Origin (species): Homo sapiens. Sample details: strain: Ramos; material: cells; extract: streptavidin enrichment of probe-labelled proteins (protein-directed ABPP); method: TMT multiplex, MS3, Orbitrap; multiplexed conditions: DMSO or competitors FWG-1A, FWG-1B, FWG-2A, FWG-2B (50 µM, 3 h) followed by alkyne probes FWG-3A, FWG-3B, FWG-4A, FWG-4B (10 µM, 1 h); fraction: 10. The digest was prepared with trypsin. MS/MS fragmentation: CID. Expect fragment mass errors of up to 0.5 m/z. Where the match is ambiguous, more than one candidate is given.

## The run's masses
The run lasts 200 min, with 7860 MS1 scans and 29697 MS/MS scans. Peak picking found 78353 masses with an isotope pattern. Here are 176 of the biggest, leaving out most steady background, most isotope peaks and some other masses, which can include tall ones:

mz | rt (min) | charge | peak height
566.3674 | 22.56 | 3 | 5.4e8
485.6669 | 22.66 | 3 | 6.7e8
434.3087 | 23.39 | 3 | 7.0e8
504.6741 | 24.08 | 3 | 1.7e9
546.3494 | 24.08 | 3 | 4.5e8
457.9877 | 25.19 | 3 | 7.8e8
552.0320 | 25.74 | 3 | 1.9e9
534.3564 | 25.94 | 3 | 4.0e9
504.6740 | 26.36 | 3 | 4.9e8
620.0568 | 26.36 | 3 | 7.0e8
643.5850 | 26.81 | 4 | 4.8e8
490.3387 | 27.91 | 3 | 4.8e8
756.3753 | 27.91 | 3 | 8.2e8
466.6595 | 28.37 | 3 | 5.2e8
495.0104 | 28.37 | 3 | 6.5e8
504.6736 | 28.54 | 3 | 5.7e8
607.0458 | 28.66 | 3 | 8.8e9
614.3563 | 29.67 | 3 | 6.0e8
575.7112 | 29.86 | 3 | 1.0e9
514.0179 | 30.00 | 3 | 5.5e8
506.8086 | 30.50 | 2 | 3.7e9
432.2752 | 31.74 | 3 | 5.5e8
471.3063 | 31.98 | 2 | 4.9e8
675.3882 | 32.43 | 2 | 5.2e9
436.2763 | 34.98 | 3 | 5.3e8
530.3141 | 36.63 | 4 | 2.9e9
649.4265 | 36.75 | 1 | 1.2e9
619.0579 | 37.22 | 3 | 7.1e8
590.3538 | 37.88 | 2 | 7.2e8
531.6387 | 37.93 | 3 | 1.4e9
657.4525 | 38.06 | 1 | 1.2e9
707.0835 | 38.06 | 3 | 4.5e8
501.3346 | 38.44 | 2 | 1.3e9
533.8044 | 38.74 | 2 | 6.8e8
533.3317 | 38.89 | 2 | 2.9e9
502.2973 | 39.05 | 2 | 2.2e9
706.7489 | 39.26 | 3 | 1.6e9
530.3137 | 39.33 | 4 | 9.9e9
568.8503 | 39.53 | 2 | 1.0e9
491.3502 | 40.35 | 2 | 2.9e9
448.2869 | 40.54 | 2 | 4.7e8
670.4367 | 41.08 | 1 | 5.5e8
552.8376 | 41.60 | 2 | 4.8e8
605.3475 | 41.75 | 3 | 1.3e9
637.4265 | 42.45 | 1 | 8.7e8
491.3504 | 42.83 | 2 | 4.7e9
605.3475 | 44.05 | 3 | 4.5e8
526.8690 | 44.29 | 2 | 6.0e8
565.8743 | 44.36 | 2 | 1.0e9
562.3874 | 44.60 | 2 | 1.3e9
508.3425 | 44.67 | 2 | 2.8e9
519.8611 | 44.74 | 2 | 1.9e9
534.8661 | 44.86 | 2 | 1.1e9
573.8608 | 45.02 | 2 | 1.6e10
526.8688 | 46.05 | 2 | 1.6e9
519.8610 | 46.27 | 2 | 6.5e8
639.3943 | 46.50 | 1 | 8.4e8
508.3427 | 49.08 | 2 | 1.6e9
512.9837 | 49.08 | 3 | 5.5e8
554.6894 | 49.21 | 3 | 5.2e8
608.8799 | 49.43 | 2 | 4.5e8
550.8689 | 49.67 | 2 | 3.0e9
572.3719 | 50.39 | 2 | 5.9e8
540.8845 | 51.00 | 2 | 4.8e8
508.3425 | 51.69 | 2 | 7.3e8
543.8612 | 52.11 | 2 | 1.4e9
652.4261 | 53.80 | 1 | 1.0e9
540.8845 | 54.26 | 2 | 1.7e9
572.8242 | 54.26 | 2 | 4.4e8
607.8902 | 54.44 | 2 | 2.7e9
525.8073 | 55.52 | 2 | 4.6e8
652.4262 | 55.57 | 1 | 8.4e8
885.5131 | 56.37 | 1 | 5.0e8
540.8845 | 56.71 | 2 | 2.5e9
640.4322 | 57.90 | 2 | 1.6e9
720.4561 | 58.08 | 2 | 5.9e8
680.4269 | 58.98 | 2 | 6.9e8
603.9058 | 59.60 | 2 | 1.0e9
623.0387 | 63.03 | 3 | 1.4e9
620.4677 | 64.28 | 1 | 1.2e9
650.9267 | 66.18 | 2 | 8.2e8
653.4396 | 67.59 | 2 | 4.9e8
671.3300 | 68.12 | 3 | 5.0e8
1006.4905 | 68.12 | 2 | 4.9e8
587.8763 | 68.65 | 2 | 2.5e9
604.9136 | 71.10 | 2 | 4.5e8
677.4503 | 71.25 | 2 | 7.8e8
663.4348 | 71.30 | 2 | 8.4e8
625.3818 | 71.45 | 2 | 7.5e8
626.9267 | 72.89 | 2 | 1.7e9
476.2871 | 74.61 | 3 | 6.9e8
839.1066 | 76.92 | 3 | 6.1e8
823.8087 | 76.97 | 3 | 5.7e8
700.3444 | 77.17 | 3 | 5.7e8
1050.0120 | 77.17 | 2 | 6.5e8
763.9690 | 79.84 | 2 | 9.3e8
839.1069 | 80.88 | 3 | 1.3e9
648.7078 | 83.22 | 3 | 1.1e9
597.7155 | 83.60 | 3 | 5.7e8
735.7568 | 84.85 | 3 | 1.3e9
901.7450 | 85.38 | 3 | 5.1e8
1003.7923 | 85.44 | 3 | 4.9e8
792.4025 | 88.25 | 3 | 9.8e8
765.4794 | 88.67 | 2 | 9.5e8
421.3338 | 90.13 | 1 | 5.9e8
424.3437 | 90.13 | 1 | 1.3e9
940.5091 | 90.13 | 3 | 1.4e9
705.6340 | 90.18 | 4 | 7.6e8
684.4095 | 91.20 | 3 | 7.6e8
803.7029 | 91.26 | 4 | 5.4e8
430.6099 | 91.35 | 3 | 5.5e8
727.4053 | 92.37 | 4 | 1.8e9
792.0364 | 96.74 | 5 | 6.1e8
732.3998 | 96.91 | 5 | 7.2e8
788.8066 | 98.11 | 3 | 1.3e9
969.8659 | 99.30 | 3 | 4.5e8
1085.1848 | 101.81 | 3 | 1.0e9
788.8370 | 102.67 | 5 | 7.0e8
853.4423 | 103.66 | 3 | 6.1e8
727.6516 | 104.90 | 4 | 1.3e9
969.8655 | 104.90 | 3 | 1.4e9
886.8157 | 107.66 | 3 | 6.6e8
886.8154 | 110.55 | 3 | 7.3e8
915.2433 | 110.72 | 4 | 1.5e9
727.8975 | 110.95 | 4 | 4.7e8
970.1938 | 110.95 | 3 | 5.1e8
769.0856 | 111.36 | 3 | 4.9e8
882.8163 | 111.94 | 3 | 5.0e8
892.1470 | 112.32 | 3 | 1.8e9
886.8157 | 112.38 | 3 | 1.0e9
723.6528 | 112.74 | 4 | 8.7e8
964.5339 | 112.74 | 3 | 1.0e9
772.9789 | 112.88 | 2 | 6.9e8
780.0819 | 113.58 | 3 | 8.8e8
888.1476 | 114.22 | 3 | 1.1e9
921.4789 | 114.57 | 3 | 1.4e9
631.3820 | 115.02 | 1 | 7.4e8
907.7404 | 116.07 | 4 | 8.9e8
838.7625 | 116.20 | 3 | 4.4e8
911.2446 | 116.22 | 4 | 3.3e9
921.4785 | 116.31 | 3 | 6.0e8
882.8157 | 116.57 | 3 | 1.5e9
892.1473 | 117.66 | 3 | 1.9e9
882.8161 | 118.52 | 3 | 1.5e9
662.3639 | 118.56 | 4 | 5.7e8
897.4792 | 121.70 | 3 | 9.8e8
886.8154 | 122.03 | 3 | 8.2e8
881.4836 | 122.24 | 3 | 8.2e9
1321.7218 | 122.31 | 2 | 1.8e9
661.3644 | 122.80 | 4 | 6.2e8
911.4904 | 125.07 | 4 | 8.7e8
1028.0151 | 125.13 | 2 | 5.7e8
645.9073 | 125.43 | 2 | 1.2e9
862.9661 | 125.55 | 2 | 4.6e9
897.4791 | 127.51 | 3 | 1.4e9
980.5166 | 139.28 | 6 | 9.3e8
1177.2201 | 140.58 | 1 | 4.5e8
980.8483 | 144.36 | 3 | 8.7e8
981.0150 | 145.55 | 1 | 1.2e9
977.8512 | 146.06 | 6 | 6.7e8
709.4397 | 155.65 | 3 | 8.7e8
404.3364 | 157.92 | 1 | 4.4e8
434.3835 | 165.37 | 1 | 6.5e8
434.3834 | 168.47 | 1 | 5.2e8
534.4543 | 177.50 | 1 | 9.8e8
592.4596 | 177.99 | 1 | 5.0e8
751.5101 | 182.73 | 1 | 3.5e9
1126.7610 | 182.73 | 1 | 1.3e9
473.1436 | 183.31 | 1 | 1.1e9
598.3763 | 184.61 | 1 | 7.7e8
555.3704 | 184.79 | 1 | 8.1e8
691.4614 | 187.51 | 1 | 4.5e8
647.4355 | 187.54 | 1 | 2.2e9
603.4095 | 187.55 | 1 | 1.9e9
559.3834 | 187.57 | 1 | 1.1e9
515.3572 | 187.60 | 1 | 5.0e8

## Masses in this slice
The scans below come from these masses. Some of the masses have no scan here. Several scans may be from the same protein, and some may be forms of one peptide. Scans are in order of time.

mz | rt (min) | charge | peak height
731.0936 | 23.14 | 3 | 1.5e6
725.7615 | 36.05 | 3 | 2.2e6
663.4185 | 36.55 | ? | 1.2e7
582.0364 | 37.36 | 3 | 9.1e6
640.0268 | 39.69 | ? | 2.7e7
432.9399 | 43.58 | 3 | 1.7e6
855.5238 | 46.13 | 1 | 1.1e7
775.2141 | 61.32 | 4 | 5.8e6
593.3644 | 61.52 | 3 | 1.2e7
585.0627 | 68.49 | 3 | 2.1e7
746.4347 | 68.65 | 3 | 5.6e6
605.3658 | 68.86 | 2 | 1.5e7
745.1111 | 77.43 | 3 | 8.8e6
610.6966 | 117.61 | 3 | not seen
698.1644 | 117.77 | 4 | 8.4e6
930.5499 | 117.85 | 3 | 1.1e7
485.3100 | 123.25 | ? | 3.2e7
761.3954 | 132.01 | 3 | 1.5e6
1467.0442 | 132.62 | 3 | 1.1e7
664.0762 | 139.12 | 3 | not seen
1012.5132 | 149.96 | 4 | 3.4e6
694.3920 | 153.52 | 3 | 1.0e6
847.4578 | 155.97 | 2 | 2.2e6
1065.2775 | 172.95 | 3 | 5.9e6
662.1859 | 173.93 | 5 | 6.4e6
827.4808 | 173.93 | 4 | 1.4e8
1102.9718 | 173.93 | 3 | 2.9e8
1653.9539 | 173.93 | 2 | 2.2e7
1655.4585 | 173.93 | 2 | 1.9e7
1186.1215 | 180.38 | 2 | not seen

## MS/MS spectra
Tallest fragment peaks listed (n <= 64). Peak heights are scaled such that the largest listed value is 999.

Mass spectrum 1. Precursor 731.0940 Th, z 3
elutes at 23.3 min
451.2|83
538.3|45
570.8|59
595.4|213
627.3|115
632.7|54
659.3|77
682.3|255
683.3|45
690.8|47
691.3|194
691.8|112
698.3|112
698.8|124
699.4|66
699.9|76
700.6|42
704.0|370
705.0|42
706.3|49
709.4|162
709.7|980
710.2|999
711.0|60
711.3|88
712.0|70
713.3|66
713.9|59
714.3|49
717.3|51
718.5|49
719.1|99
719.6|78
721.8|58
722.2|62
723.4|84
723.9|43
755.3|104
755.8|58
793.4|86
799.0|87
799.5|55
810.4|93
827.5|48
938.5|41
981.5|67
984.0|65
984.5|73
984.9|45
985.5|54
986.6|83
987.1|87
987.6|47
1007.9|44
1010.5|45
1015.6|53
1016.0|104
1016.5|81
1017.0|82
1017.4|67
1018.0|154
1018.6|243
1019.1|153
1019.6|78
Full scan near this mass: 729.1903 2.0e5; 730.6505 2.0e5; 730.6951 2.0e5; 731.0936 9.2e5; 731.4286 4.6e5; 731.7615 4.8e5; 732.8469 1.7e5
Marked peaks:
709.7	a(1)
682.3	y(4)
595.4	y(3)
691.3	b(7)^2+
627.3	b(6)^2+
755.3	b(8)^2+
810.4	y(5)
799.0	b(9)^2+
793.4	y(5)-17
451.2	y(1)
827.5	b(10)^2+
538.3	y(2)
683.3	y(4) M+1
938.5	y(6)
Proposed sequence: (tmtpro)-K(tmtpro)AANM(ox)LQQSGSK(tmtpro)
ID confidence: secure

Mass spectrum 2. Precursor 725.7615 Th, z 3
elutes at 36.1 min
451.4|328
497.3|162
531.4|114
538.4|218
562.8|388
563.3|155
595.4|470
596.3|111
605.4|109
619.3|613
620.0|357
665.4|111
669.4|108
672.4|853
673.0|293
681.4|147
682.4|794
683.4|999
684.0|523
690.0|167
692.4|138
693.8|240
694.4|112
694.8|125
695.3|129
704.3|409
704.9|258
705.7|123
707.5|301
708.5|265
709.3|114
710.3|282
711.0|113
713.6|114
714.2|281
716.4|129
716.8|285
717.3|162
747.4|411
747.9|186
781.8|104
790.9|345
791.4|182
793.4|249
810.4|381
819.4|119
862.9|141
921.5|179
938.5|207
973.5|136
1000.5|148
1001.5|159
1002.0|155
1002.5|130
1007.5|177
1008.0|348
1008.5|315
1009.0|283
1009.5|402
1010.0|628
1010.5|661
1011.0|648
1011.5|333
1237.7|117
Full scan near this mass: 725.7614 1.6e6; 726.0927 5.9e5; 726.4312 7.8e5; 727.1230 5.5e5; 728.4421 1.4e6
Against scan 1, this peptide measures about 16.00 Da lighter. Recurring here: that scan's y(1), y(2), y(3), y(4), y(5) and y(6). Moved by the same mass, divided by the ion's charge: scan 1's b(6)^2+ to 619.3, b(7)^2+ to 683.4, b(8)^2+ to 747.4, b(9)^2+ to 790.9, b(10)^2+ to 819.4.
Marked peaks:
683.4	b(7)^2+
682.4	y(4)
619.3	b(6)^2+
595.4	y(3)
747.4	b(8)^2+
562.8	b(5)^2+
810.4	y(5)
790.9	b(9)^2+
451.4	y(1)
793.4	y(5)-17
538.4	y(2)
938.5	y(6)
497.3	b(4)^2+
862.9	b(11)^2+
819.4	b(10)^2+
1237.7	b(6)
596.3	y(3) M+1
665.4	y(4)-17
Proposed sequence: (tmtpro)-K(tmtpro)AANMLQQSGSK(tmtpro)
ID confidence: secure

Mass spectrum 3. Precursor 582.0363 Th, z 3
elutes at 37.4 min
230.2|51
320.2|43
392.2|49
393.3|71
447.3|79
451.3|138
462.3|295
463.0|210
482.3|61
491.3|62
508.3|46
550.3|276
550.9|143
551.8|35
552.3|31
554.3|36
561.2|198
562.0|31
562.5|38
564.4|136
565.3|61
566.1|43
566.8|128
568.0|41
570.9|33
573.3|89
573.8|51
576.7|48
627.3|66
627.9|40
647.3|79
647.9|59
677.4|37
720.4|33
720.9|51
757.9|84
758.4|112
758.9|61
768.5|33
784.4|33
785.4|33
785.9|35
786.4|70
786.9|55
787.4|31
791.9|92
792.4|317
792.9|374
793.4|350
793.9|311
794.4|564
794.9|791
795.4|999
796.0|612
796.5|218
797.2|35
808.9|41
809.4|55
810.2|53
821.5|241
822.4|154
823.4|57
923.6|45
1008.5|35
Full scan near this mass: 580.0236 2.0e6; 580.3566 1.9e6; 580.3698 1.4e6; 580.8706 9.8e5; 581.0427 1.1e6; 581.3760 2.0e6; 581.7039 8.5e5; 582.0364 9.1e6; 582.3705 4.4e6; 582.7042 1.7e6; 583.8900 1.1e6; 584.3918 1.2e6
Marked peaks:
462.3	b(3)^2+
821.5	y(4)
822.4	y(4) M+1
451.3	y(1)
564.4	y(2)
647.3	b(6)^2+
627.3	y(5)^2+
491.3	b(2)
565.3	y(2) M+1
392.2	b(1)
923.6	b(3)
Proposed sequence: (tmtpro)-SVK(tmtpro)PC(cam)LK(tmtpro)
ID confidence: probable

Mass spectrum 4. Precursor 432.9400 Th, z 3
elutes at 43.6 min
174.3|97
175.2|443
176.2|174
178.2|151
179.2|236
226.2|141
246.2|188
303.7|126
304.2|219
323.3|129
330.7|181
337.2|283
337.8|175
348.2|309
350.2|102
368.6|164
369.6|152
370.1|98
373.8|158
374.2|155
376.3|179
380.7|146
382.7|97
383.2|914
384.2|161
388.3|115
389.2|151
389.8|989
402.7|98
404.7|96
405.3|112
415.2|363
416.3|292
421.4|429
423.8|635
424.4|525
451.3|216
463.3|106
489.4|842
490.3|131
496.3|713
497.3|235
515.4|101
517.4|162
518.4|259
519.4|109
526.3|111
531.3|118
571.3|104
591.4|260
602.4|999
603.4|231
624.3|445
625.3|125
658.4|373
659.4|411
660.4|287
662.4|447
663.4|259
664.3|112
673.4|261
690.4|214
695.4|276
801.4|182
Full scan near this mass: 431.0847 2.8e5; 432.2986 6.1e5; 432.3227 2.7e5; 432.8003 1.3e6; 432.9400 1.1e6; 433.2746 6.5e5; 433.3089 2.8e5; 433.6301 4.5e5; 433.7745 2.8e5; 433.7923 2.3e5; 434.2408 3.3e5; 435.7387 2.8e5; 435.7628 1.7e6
Marked peaks:
602.4	b(3)
383.2	y(3)
489.4	b(2)
496.3	y(4)
624.3	y(5)
175.2	y(1)
348.2	y(6)^2+ or a(1)
337.2	b(4)^2+
695.4	y(6)
673.4	b(4)
497.3	y(4) M+1
603.4	b(3) M+1
246.2	y(2)
801.4	b(5)
376.3	b(1)
384.2	y(3) M+1
490.3	b(2) M+1
625.3	y(5) M+1
526.3	b(7)^2+
404.7	y(7)^2+
Proposed sequence: (tmtpro)-ALLAQLHAR
ID confidence: secure

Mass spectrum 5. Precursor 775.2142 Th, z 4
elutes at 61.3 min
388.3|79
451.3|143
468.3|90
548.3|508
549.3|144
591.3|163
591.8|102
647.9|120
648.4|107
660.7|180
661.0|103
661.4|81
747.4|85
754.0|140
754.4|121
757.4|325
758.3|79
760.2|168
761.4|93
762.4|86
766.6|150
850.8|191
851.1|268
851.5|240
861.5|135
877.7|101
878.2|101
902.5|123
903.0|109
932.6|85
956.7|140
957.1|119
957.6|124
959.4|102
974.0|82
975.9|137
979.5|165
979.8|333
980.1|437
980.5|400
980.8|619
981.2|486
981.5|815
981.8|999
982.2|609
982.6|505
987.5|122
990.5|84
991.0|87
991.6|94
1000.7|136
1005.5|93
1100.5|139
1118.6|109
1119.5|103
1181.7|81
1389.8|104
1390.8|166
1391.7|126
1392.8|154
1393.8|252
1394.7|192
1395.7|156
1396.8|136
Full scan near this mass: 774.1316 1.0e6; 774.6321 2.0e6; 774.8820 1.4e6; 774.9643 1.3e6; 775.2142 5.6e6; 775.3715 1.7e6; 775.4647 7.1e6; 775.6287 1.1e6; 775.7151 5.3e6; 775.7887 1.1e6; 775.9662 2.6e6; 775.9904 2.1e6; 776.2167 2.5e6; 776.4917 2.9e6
Marked peaks:
981.8	y(11)-18^2+
980.8	y(3)
548.3	y(2)
851.1	b(16)^3+
1393.8	y(8)
1394.7	y(8) M+1
760.2	b(3)
591.3	y(6)^2+
549.3	y(2) M+1
451.3	y(1)
1100.5	b(7)-18
861.5	b(4)
902.5	b(11)^2+
987.5	b(13)^2+ or b(6)-18
647.9	y(7)^2+
1118.6	b(7)
661.0	y(11)^3+
959.4	b(12)^2+
761.4	b(3) M+1
1005.5	b(6)
468.3	b(1)
991.0	y(11)^2+
1181.7	y(6)
Proposed sequence: (tmtpro)-YYETGSIK(tmtpro)PGVIGGSK(tmtpro)PK(tmtpro)
ID confidence: secure

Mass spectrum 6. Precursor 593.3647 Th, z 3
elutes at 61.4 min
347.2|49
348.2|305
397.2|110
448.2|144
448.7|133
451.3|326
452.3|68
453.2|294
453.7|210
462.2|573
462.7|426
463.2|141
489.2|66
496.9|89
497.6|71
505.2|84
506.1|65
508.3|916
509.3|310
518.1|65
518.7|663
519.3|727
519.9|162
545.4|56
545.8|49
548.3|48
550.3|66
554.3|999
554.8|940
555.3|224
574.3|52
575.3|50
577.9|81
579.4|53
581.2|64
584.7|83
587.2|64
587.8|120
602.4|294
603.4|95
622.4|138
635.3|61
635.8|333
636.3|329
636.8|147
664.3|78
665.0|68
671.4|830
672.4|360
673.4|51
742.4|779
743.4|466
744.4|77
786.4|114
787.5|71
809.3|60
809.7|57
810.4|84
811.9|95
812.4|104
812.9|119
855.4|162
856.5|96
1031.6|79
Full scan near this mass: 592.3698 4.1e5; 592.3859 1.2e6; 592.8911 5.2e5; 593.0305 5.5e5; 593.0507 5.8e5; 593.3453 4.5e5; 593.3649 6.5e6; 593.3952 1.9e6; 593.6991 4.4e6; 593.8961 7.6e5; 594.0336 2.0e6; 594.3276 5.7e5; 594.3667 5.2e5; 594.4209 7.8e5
Marked peaks:
554.3	b(8)^2+
508.3	y(2)
671.4	y(3)
742.4	y(4)
519.3	b(7)^2+
462.2	b(6)^2+
743.4	y(4) M+1
672.4	y(3) M+1
635.8	b(9)^2+
451.3	y(1)
509.3	y(2) M+1
348.2	a(1)
453.2	b(6)-18^2+
602.4	b(3)
855.4	y(5)
786.4	b(5)
856.5	y(5) M+1
603.4	b(3) M+1
496.9	y(6)^2+
664.3	b(10)^2+
787.5	b(5) M+1
452.3	y(1) M+1
489.2	b(2)
545.4	b(8)-18^2+
Proposed sequence: (tmtpro)-AIIPSHLAYGK(tmtpro)
ID confidence: secure

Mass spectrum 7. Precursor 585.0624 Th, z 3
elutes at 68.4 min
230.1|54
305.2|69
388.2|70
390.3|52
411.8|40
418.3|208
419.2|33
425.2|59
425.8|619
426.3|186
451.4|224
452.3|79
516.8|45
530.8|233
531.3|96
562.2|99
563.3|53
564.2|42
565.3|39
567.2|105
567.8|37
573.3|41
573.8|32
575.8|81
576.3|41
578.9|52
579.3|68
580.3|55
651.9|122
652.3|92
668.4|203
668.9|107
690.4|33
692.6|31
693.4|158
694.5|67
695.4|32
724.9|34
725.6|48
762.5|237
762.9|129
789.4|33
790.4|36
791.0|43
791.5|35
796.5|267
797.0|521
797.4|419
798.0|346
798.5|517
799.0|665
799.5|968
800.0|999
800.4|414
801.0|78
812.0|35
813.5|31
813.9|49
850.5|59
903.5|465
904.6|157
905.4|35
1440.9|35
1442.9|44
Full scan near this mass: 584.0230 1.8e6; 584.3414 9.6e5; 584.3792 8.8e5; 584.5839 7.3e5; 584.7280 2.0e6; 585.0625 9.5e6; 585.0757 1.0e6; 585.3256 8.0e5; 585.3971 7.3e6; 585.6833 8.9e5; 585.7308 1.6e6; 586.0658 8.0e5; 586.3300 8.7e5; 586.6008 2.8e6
Marked peaks:
425.8	b(2)^2+
903.5	y(5)
530.8	b(4)^2+
451.4	y(1)
418.3	b(1)
668.4	y(6)^2+
693.4	y(3)
904.6	y(5) M+1
651.9	b(6)^2+
562.2	y(2)-18
694.5	y(3) M+1
850.5	b(2)
390.3	a(1)
419.2	b(1) M+1
Proposed sequence: (tmtpro)-LK(tmtpro)PLLEK(tmtpro)
ID confidence: uncertain
Other candidates: (tmtpro)-LK(tmtpro)PILEK(tmtpro) (uncertain)

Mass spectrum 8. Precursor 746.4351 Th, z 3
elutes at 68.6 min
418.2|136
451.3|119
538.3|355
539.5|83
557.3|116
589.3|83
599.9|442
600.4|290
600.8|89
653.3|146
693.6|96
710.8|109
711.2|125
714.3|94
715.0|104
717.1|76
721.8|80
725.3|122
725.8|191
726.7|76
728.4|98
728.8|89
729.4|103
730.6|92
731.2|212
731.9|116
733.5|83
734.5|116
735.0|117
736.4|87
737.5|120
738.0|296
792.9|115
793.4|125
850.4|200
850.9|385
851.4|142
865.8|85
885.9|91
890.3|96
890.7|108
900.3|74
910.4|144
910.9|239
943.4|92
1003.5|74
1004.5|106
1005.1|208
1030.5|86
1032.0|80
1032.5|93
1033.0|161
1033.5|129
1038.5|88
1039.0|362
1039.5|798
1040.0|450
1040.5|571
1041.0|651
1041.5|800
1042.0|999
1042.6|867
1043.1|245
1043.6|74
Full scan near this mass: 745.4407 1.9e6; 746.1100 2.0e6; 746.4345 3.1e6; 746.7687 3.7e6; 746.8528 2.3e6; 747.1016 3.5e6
Marked peaks:
1039.5	b(7)
599.9	y(5)^2+
850.9	b(10)^2+
538.3	y(2)
653.3	y(3)
910.4	y(11)^2+
418.2	b(1)
793.4	b(9)^2+
451.3	y(1)
736.4	b(4)
589.3	b(3)
539.5	y(2) M+1
Proposed sequence: (tmtpro)-IGNFSTDIK(tmtpro)DSK(tmtpro)
ID confidence: secure

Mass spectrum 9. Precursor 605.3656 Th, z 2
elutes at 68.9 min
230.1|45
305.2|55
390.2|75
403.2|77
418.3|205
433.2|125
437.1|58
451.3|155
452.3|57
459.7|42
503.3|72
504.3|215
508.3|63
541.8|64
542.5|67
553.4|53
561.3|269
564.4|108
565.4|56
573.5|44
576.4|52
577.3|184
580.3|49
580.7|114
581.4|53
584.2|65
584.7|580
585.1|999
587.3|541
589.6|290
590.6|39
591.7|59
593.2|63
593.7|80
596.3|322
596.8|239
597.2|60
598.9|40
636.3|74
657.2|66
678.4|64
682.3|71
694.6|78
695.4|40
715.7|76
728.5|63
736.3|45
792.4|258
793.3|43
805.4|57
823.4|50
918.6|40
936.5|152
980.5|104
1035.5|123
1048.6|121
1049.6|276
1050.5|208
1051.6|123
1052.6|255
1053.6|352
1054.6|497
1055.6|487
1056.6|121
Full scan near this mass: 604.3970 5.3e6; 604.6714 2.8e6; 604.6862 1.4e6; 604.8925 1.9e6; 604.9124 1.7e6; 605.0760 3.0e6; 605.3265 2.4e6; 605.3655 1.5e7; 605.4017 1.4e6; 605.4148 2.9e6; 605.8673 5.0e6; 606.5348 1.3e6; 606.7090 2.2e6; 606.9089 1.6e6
Marked peaks:
596.3	p-18^2+
561.3	a(3)
792.4	y(7)
418.3	b(1)
936.5	b(6)
1035.5	b(7)
390.2	a(1)
805.4	b(5)-18
823.4	b(5)
736.3	b(4)
793.3	y(7) M+1
918.6	b(6)-18
Proposed sequence: (tmtpro)-IGNFSIVR
ID confidence: secure

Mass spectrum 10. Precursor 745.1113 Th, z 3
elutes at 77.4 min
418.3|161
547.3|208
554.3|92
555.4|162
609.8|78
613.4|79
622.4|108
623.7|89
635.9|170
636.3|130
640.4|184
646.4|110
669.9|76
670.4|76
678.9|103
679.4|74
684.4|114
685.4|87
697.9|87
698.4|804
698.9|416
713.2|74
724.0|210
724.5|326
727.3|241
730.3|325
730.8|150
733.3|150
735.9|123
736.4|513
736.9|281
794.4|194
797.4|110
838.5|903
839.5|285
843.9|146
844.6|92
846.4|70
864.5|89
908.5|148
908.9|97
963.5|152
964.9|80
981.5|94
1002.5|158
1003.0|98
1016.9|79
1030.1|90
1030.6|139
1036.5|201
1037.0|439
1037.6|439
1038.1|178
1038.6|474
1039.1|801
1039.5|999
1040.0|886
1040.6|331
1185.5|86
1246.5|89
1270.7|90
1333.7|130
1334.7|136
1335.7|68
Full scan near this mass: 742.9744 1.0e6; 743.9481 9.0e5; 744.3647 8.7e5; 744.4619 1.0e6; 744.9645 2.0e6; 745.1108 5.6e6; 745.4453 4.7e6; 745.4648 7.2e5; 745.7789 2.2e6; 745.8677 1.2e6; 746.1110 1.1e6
Marked peaks:
838.5	y(8)
698.4	b(7)^2+
839.5	y(8) M+1
547.3	b(2)
794.4	y(12)^2+
640.4	y(6)
635.9	y(9)^2+
418.3	b(1)
963.5	b(6)
733.3	b(4)
908.5	y(14)^2+
843.9	y(13)^2+
1030.6	b(14)^2+
797.4	b(9)^2+
646.4	b(3)
622.4	y(6)-18
981.5	b(13)^2+
1270.7	y(9)
864.5	b(5)
Proposed sequence: (tmtpro)-LEVSMVK(tmtpro)PTPGLTPR
ID confidence: secure

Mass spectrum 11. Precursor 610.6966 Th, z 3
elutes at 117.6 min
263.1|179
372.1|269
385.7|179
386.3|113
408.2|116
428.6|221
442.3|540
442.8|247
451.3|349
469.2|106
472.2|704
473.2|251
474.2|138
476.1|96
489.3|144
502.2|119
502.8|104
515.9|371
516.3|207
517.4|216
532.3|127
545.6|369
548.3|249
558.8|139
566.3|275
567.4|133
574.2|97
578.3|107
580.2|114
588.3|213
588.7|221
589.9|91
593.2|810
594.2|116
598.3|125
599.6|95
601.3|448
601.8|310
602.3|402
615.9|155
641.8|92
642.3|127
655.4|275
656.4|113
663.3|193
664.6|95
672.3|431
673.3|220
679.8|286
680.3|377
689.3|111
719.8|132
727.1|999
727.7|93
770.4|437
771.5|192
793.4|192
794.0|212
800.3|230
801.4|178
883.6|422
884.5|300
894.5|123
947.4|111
Marked peaks:
472.2	y(4)
601.3	y(5)
770.4	b(5)
672.3	y(6)
883.6	b(6)
680.3	b(10)^2+
515.9	b(7)^2+
884.5	b(6) M+1
566.3	y(10)^2+
473.2	y(4) M+1
800.3	y(7)
673.3	y(6) M+1
771.5	b(5) M+1
489.3	b(2)
947.4	y(8)
Proposed sequence: (tmtpro)-AIPLAIFQAEPTVR
ID confidence: secure

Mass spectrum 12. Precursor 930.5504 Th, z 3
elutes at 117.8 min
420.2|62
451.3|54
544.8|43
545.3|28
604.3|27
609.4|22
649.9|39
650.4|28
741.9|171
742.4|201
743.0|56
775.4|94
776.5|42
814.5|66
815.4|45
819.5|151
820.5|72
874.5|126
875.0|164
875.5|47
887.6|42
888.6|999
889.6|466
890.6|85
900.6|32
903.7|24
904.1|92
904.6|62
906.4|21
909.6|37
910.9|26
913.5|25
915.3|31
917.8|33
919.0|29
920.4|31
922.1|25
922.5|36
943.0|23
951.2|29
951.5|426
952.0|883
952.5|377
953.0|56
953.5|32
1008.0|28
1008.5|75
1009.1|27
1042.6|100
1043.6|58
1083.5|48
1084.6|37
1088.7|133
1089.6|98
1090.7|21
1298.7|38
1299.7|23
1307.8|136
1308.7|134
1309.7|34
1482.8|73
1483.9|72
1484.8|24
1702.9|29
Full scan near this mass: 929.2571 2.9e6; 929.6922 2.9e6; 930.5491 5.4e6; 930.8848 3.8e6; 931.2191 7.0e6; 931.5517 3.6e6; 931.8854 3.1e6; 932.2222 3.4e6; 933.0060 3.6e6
Marked peaks:
888.6	b(7)
952.0	y(17)^2+
889.6	b(7) M+1
742.4	y(12)^2+
875.0	y(15)^2+
819.5	y(5)
1307.8	b(12)
1308.7	b(12) M+1
1088.7	y(8)
1042.6	b(9)
1089.6	y(8) M+1
775.4	b(6)
1482.8	y(12)
820.5	y(5) M+1
1483.9	y(12) M+1
1043.6	b(9) M+1
451.3	y(1)
544.8	y(8)^2+
776.5	b(6) M+1
649.9	y(10)^2+
1298.7	y(10)
1299.7	y(10) M+1
609.4	y(3)
Proposed sequence: (tmtpro)-AGGTALLPGPPAPSPLPATPLSAK(tmtpro)
ID confidence: probable

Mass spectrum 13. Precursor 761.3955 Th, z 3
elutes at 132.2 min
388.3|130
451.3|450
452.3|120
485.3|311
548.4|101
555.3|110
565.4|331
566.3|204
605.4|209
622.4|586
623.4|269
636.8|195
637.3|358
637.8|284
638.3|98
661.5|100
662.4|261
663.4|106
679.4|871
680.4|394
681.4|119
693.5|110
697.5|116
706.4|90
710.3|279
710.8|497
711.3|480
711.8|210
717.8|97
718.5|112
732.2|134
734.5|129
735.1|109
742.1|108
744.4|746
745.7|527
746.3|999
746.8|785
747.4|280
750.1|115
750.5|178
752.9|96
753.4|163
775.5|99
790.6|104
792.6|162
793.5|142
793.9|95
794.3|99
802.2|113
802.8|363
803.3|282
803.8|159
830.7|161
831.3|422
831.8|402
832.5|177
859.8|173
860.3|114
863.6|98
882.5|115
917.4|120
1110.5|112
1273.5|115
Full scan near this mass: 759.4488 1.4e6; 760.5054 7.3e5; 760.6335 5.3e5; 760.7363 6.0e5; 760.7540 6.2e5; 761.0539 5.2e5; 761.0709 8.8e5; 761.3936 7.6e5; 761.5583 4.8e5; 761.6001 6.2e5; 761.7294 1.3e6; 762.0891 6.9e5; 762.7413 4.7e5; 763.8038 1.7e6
Marked peaks:
746.3	b(9)^2+
679.4	y(4)
622.4	y(3)
710.8	b(8)^2+
451.3	y(1)
831.3	b(11)^2+
680.4	y(4) M+1
802.8	b(10)^2+
637.3	b(7)^2+
565.4	y(2)
623.4	y(3) M+1
662.4	y(4)-17
605.4	y(3)-17
792.6	y(5)
452.3	y(1) M+1
663.4	y(4)-17 M+1
548.4	y(2)-17
661.5	y(4)-18
775.5	y(5)-17
863.6	y(6)
Proposed sequence: (tmtpro)-EM(ox)NWLDYFALGGNK(tmtpro)
ID confidence: secure

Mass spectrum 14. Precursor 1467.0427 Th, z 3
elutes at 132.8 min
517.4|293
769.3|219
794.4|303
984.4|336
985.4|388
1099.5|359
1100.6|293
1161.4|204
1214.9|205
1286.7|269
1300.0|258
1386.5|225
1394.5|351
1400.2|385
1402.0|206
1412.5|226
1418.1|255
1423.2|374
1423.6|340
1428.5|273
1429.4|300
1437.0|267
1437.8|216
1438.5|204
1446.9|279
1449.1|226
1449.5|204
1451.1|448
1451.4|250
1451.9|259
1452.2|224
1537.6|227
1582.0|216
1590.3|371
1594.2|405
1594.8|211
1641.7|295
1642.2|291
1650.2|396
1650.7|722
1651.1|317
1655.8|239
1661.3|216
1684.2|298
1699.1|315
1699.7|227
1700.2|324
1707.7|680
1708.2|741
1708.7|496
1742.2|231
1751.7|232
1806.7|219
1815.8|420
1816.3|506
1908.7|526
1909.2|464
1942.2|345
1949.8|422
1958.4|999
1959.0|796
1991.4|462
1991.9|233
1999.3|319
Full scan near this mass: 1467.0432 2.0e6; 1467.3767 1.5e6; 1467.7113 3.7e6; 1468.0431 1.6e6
Marked peaks: none
Proposed sequence: no confident match

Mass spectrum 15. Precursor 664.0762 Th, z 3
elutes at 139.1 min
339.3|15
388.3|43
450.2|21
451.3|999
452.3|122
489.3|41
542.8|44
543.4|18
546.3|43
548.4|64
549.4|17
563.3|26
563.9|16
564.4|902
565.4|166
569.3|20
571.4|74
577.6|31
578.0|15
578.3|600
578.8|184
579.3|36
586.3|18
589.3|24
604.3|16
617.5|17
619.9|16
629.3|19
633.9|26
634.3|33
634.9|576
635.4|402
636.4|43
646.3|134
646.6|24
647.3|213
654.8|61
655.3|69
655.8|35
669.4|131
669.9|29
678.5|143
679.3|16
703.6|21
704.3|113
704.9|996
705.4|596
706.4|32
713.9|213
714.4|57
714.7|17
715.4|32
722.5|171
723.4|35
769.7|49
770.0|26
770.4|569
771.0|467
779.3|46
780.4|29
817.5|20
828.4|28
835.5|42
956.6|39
Marked peaks:
451.3	y(1)
704.9	b(11)-18^2+
564.4	y(2)
578.3	b(8)^2+
634.9	b(9)^2+
770.4	b(12)^2+
635.4	y(3)
713.9	b(11)^2+
722.5	y(4)
565.4	y(2) M+1
678.5	b(10)^2+
669.4	b(10)-18^2+
452.3	y(1) M+1
704.3	y(4)-18
542.8	b(7)^2+
636.4	y(3) M+1
835.5	y(5)
489.3	b(2)
956.6	b(6)
723.4	y(4) M+1
828.4	b(5)
Proposed sequence: (tmtpro)-ALPELQQALSALK(tmtpro)
ID confidence: secure

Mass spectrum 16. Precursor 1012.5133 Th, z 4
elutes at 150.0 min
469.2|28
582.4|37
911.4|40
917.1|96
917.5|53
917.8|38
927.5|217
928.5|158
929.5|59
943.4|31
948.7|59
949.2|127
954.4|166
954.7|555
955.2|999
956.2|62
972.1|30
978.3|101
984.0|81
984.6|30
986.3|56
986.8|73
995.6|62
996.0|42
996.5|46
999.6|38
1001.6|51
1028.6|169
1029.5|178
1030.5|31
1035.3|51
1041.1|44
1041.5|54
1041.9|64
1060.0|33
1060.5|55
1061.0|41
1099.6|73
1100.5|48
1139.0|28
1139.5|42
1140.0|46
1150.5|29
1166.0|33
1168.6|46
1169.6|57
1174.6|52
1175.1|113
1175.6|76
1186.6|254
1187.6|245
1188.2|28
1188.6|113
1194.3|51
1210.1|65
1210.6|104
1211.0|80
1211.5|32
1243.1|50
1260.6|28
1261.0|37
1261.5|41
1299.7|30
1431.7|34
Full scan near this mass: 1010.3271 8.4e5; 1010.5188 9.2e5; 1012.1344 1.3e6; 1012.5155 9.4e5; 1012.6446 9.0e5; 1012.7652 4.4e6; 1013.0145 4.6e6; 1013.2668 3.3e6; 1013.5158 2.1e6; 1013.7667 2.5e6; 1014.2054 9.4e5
Marked peaks:
954.7	b(23)^3+
1186.6	y(10)
927.5	y(7)
1028.6	y(8)
928.5	y(7) M+1
1210.6	b(19)^2+
1099.6	y(9)
1169.6	y(10)-17
1174.6	b(18)^2+
1100.5	y(9) M+1
1168.6	y(10)-18
582.4	y(4)
1299.7	y(11)
469.2	y(3)
1260.6	b(20)^2+
Proposed sequence: (tmtpro)-YPQAVFLEVDVHQC(cam)QGTAATNNISATPTFLFFR
ID confidence: probable

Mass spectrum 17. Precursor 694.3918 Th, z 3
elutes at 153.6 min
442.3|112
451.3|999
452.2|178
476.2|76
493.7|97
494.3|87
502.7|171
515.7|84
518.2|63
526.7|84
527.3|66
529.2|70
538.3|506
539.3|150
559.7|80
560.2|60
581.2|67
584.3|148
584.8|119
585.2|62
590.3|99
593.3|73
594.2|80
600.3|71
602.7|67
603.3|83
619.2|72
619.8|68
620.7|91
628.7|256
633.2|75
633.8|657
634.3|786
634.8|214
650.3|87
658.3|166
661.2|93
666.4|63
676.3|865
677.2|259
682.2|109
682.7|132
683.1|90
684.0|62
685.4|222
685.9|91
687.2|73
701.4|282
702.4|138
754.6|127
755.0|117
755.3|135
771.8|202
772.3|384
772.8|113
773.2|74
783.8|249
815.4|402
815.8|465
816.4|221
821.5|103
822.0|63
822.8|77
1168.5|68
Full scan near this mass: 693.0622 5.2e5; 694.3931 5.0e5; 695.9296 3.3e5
Marked peaks:
451.3	y(1)
634.3	b(8)^2+
538.3	y(2)
815.8	b(11)^2+
772.3	b(10)^2+
701.4	y(3)
452.2	y(1) M+1
539.3	y(2) M+1
584.3	b(7)^2+
702.4	y(3) M+1
590.3	b(3)
526.7	b(6)^2+
Proposed sequence: (tmtpro)-VADYWLDVLYSK(tmtpro) selected as M+1
ID confidence: favoured

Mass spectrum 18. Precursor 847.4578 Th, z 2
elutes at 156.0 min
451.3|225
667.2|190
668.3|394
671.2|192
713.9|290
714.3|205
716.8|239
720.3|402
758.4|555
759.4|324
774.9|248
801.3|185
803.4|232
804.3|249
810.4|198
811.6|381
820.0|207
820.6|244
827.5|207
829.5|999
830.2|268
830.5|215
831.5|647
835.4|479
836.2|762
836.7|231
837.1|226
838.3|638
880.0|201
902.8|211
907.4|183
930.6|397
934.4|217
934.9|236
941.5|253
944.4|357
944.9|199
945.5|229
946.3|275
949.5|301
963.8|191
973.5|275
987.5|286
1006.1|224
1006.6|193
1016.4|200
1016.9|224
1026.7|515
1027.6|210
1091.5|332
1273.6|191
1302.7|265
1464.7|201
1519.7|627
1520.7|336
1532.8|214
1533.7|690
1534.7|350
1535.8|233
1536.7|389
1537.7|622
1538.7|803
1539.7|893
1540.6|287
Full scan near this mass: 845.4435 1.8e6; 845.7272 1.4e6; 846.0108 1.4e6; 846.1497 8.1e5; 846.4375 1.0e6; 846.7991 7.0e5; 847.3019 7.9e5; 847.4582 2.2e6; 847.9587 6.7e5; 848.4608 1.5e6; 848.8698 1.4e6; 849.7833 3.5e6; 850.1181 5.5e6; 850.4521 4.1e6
Marked peaks:
831.5	b(4)
838.3	p-18^2+
1519.7	b(10)
1026.7	y(8)
668.3	b(3)
944.4	b(5)
1520.7	b(10) M+1
1091.5	b(6)
1302.7	y(10)
803.4	a(4)
1027.6	y(8) M+1
1273.6	b(8)-18
Proposed sequence: (tmtpro)-SFEYLFSLIDR
ID confidence: probable

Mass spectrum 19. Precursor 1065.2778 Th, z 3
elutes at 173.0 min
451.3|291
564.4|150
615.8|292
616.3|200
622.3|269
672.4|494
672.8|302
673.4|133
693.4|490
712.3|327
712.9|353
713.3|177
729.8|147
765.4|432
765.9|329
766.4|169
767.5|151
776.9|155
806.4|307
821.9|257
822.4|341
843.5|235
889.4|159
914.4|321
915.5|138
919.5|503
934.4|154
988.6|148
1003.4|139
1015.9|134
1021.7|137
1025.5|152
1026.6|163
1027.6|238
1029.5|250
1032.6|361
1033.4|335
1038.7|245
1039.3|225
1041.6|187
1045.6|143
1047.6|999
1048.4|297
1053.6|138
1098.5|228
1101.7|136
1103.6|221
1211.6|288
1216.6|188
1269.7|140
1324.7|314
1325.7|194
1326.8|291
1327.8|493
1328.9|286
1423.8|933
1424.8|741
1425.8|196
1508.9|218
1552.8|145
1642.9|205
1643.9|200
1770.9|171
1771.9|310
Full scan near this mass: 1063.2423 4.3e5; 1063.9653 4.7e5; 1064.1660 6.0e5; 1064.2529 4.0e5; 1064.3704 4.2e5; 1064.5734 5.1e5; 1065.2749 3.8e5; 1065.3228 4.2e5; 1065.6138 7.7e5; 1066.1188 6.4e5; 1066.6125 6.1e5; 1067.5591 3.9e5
Marked peaks:
1423.8	y(10)
1424.8	y(10) M+1
693.4	b(4)
765.4	b(12)^2+
822.4	b(13)^2+
712.3	y(10)^2+
1326.8	y(9)
451.3	y(1)
1039.3	y(16)^2+
1642.9	b(13)
1643.9	b(13) M+1
1770.9	b(14)
889.4	b(6)
934.4	b(15)^2+
564.4	y(2)
1269.7	y(8)
Proposed sequence: (tmtpro)-STSLPVLDLIDAIQPGSINYDLLK(tmtpro)
ID confidence: probable

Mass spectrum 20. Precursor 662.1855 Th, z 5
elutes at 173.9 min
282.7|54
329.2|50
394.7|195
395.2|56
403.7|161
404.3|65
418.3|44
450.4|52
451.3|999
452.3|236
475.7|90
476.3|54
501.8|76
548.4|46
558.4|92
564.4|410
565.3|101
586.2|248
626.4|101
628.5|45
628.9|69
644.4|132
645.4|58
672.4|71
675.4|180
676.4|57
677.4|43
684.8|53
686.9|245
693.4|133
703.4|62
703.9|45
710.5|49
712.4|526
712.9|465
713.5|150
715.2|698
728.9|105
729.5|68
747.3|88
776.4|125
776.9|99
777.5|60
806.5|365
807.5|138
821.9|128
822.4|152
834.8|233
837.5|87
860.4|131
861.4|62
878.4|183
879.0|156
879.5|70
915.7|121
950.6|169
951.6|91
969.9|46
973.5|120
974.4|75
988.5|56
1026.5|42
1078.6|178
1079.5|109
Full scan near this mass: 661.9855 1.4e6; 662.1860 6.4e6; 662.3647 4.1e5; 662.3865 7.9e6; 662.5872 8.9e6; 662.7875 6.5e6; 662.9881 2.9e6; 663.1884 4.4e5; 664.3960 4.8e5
Relative to scan 19, this peptide measures about 113.08 Da heavier. The peaks in common include scan 19's y(1), y(2) and y(10)^2+. Moved by the same mass, divided by the ion's charge: that scan's b(4) to 806.5 (b(5) here), b(12)^2+ to 822.4 (b(13)^2+ here).
Marked peaks:
451.3	y(1)
712.4	y(10)^2+
564.4	y(2)
806.5	b(5)
452.3	y(1) M+1
878.4	b(14)^2+
675.4	b(4)-18
822.4	b(13)^2+
807.5	b(5) M+1
693.4	b(4)
565.3	y(2) M+1
676.4	b(4)-18 M+1
282.7	y(2)^2+
418.3	b(1)
Proposed sequence: (tmtpro)-ISTSLPVLDLIDAIQPGSINYDLLK(tmtpro)
ID confidence: probable

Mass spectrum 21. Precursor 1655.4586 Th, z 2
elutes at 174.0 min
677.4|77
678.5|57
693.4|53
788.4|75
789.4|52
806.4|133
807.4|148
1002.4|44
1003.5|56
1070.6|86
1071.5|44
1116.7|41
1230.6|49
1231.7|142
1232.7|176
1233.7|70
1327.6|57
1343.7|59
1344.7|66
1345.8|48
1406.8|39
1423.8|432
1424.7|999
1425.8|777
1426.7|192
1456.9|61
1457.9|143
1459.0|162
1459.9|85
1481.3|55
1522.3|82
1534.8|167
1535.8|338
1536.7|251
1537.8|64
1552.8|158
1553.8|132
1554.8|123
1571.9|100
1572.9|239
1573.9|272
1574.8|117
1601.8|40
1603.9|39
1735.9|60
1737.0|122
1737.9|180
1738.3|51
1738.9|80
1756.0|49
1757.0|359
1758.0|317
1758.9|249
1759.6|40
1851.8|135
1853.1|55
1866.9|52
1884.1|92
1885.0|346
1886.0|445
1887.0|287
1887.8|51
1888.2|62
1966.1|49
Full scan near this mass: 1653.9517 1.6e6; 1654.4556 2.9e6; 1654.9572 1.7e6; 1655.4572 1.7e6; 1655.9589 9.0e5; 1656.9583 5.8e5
Marked peaks:
1424.7	y(10)
1425.8	y(10) M+1
1535.8	y(11)-17
1536.7	y(11)-17 M+1
1737.9	b(14)-18
1534.8	y(11)-18
1552.8	y(11)
1851.8	y(14)
806.4	b(5)
1737.0	y(13)
1571.9	b(12)
1884.1	b(15)
1070.6	y(6)
677.4	y(3)
788.4	b(5)-18
1456.9	b(11)
1343.7	b(10)
1327.6	y(9)
693.4	b(4)
1756.0	b(14)
1230.6	b(9)
1002.4	b(7)
1071.5	y(6) M+1
1406.8	y(10)-18
Proposed sequence: (tmtpro)-ISTSLPVLDLIDAIQPGSIN(deam)YDLLK(tmtpro) selected as M+2
ID confidence: favoured
Other candidates: (tmtpro)-ISTSLPVLDLIDAIQPGSINYDLLK(tmtpro) selected as M+3 (outside chance)

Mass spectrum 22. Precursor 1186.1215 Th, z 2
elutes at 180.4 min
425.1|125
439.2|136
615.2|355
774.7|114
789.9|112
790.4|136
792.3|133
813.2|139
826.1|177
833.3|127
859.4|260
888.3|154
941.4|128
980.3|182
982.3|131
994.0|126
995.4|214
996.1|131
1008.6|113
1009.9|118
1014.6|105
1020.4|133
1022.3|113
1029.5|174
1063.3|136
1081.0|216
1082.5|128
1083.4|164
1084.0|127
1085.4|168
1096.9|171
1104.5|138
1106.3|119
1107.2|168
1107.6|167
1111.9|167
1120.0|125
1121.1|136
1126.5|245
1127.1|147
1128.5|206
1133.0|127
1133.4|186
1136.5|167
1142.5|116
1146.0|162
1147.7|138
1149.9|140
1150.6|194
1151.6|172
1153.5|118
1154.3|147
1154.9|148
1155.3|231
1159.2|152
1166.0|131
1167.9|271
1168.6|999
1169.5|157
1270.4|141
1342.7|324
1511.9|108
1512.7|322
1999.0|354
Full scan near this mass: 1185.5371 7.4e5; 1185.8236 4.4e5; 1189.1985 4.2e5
Marked peaks: none
Proposed sequence: none found

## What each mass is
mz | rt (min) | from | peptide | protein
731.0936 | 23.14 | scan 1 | (tmtpro)-K(tmtpro)AANM(ox)LQQSGSK(tmtpro) | RECQL
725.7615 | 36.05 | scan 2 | (tmtpro)-K(tmtpro)AANMLQQSGSK(tmtpro) | RECQL
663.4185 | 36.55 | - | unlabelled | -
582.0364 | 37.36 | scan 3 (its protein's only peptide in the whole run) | (tmtpro)-SVK(tmtpro)PC(cam)LK(tmtpro) | MAU2 (rests on one peptide)
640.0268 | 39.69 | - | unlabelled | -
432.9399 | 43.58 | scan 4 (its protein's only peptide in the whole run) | (tmtpro)-ALLAQLHAR | A4GALT (rests on one peptide)
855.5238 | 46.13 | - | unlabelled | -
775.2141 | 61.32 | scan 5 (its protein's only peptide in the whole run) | (tmtpro)-YYETGSIK(tmtpro)PGVIGGSK(tmtpro)PK(tmtpro) | PAX2 (or a close relative) (rests on one peptide)
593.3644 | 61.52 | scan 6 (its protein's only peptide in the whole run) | (tmtpro)-AIIPSHLAYGK(tmtpro) | FKBP11 (rests on one peptide)
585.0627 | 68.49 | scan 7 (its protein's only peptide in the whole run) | (tmtpro)-LK(tmtpro)PLLEK(tmtpro) (I or L uncertain) | HES2 (or a close relative) (rests on one peptide)
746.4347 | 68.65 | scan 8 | (tmtpro)-IGNFSTDIK(tmtpro)DSK(tmtpro) | LCP1
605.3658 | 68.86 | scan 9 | (tmtpro)-IGNFSIVR | ARHGEF18
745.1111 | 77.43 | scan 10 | (tmtpro)-LEVSMVK(tmtpro)PTPGLTPR | CDCA8
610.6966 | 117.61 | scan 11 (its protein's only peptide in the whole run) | (tmtpro)-AIPLAIFQAEPTVR | POLE (rests on one peptide)
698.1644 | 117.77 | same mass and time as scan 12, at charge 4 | (tmtpro)-AGGTALLPGPPAPSPLPATPLSAK(tmtpro) | ARHGEF18
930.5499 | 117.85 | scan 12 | (tmtpro)-AGGTALLPGPPAPSPLPATPLSAK(tmtpro) | ARHGEF18
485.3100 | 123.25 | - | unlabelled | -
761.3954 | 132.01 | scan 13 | (tmtpro)-EM(ox)NWLDYFALGGNK(tmtpro) | CDCA8
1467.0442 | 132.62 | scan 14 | unlabelled | -
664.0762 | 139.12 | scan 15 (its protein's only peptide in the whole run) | (tmtpro)-ALPELQQALSALK(tmtpro) | SARM1 (rests on one peptide)
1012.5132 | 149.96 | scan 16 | (tmtpro)-YPQAVFLEVDVHQC(cam)QGTAATNNISATPTFLFFR | TXNL1
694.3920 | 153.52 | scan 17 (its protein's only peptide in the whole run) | (tmtpro)-VADYWLDVLYSK(tmtpro) selected as M+1 (uncertain) | POLE, if the peptide is right (rests on one peptide)
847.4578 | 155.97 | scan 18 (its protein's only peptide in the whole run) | (tmtpro)-SFEYLFSLIDR | KIF15 (rests on one peptide)
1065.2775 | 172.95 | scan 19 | (tmtpro)-STSLPVLDLIDAIQPGSINYDLLK(tmtpro) | LCP1
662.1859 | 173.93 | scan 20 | (tmtpro)-ISTSLPVLDLIDAIQPGSINYDLLK(tmtpro) | LCP1
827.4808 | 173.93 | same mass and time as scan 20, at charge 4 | (tmtpro)-ISTSLPVLDLIDAIQPGSINYDLLK(tmtpro) | LCP1
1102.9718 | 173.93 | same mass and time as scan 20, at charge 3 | (tmtpro)-ISTSLPVLDLIDAIQPGSINYDLLK(tmtpro) | LCP1
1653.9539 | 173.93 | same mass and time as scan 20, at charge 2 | (tmtpro)-ISTSLPVLDLIDAIQPGSINYDLLK(tmtpro) | LCP1
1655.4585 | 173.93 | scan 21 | (tmtpro)-ISTSLPVLDLIDAIQPGSIN(deam)YDLLK(tmtpro) selected as M+2 (uncertain) | LCP1
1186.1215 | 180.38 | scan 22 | unlabelled | -

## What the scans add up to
- Scans 8, 19, 20 and 21: 3 peptides of Plastin-2 (LCP1, P13796). These scans cover residues 286-297 and 546-570 of its 627 residues.
- Scans 9 and 12: 2 peptides of Rho guanine nucleotide exchange factor 18 (ARHGEF18, Q6ZSZ5). These scans cover residues 581-588 and 1327-1350 of its 1361 residues.
- Scans 10 and 13: 2 peptides of Borealin (CDCA8, Q53HL2). These scans cover residues 67-80 and 177-191 of its 280 residues.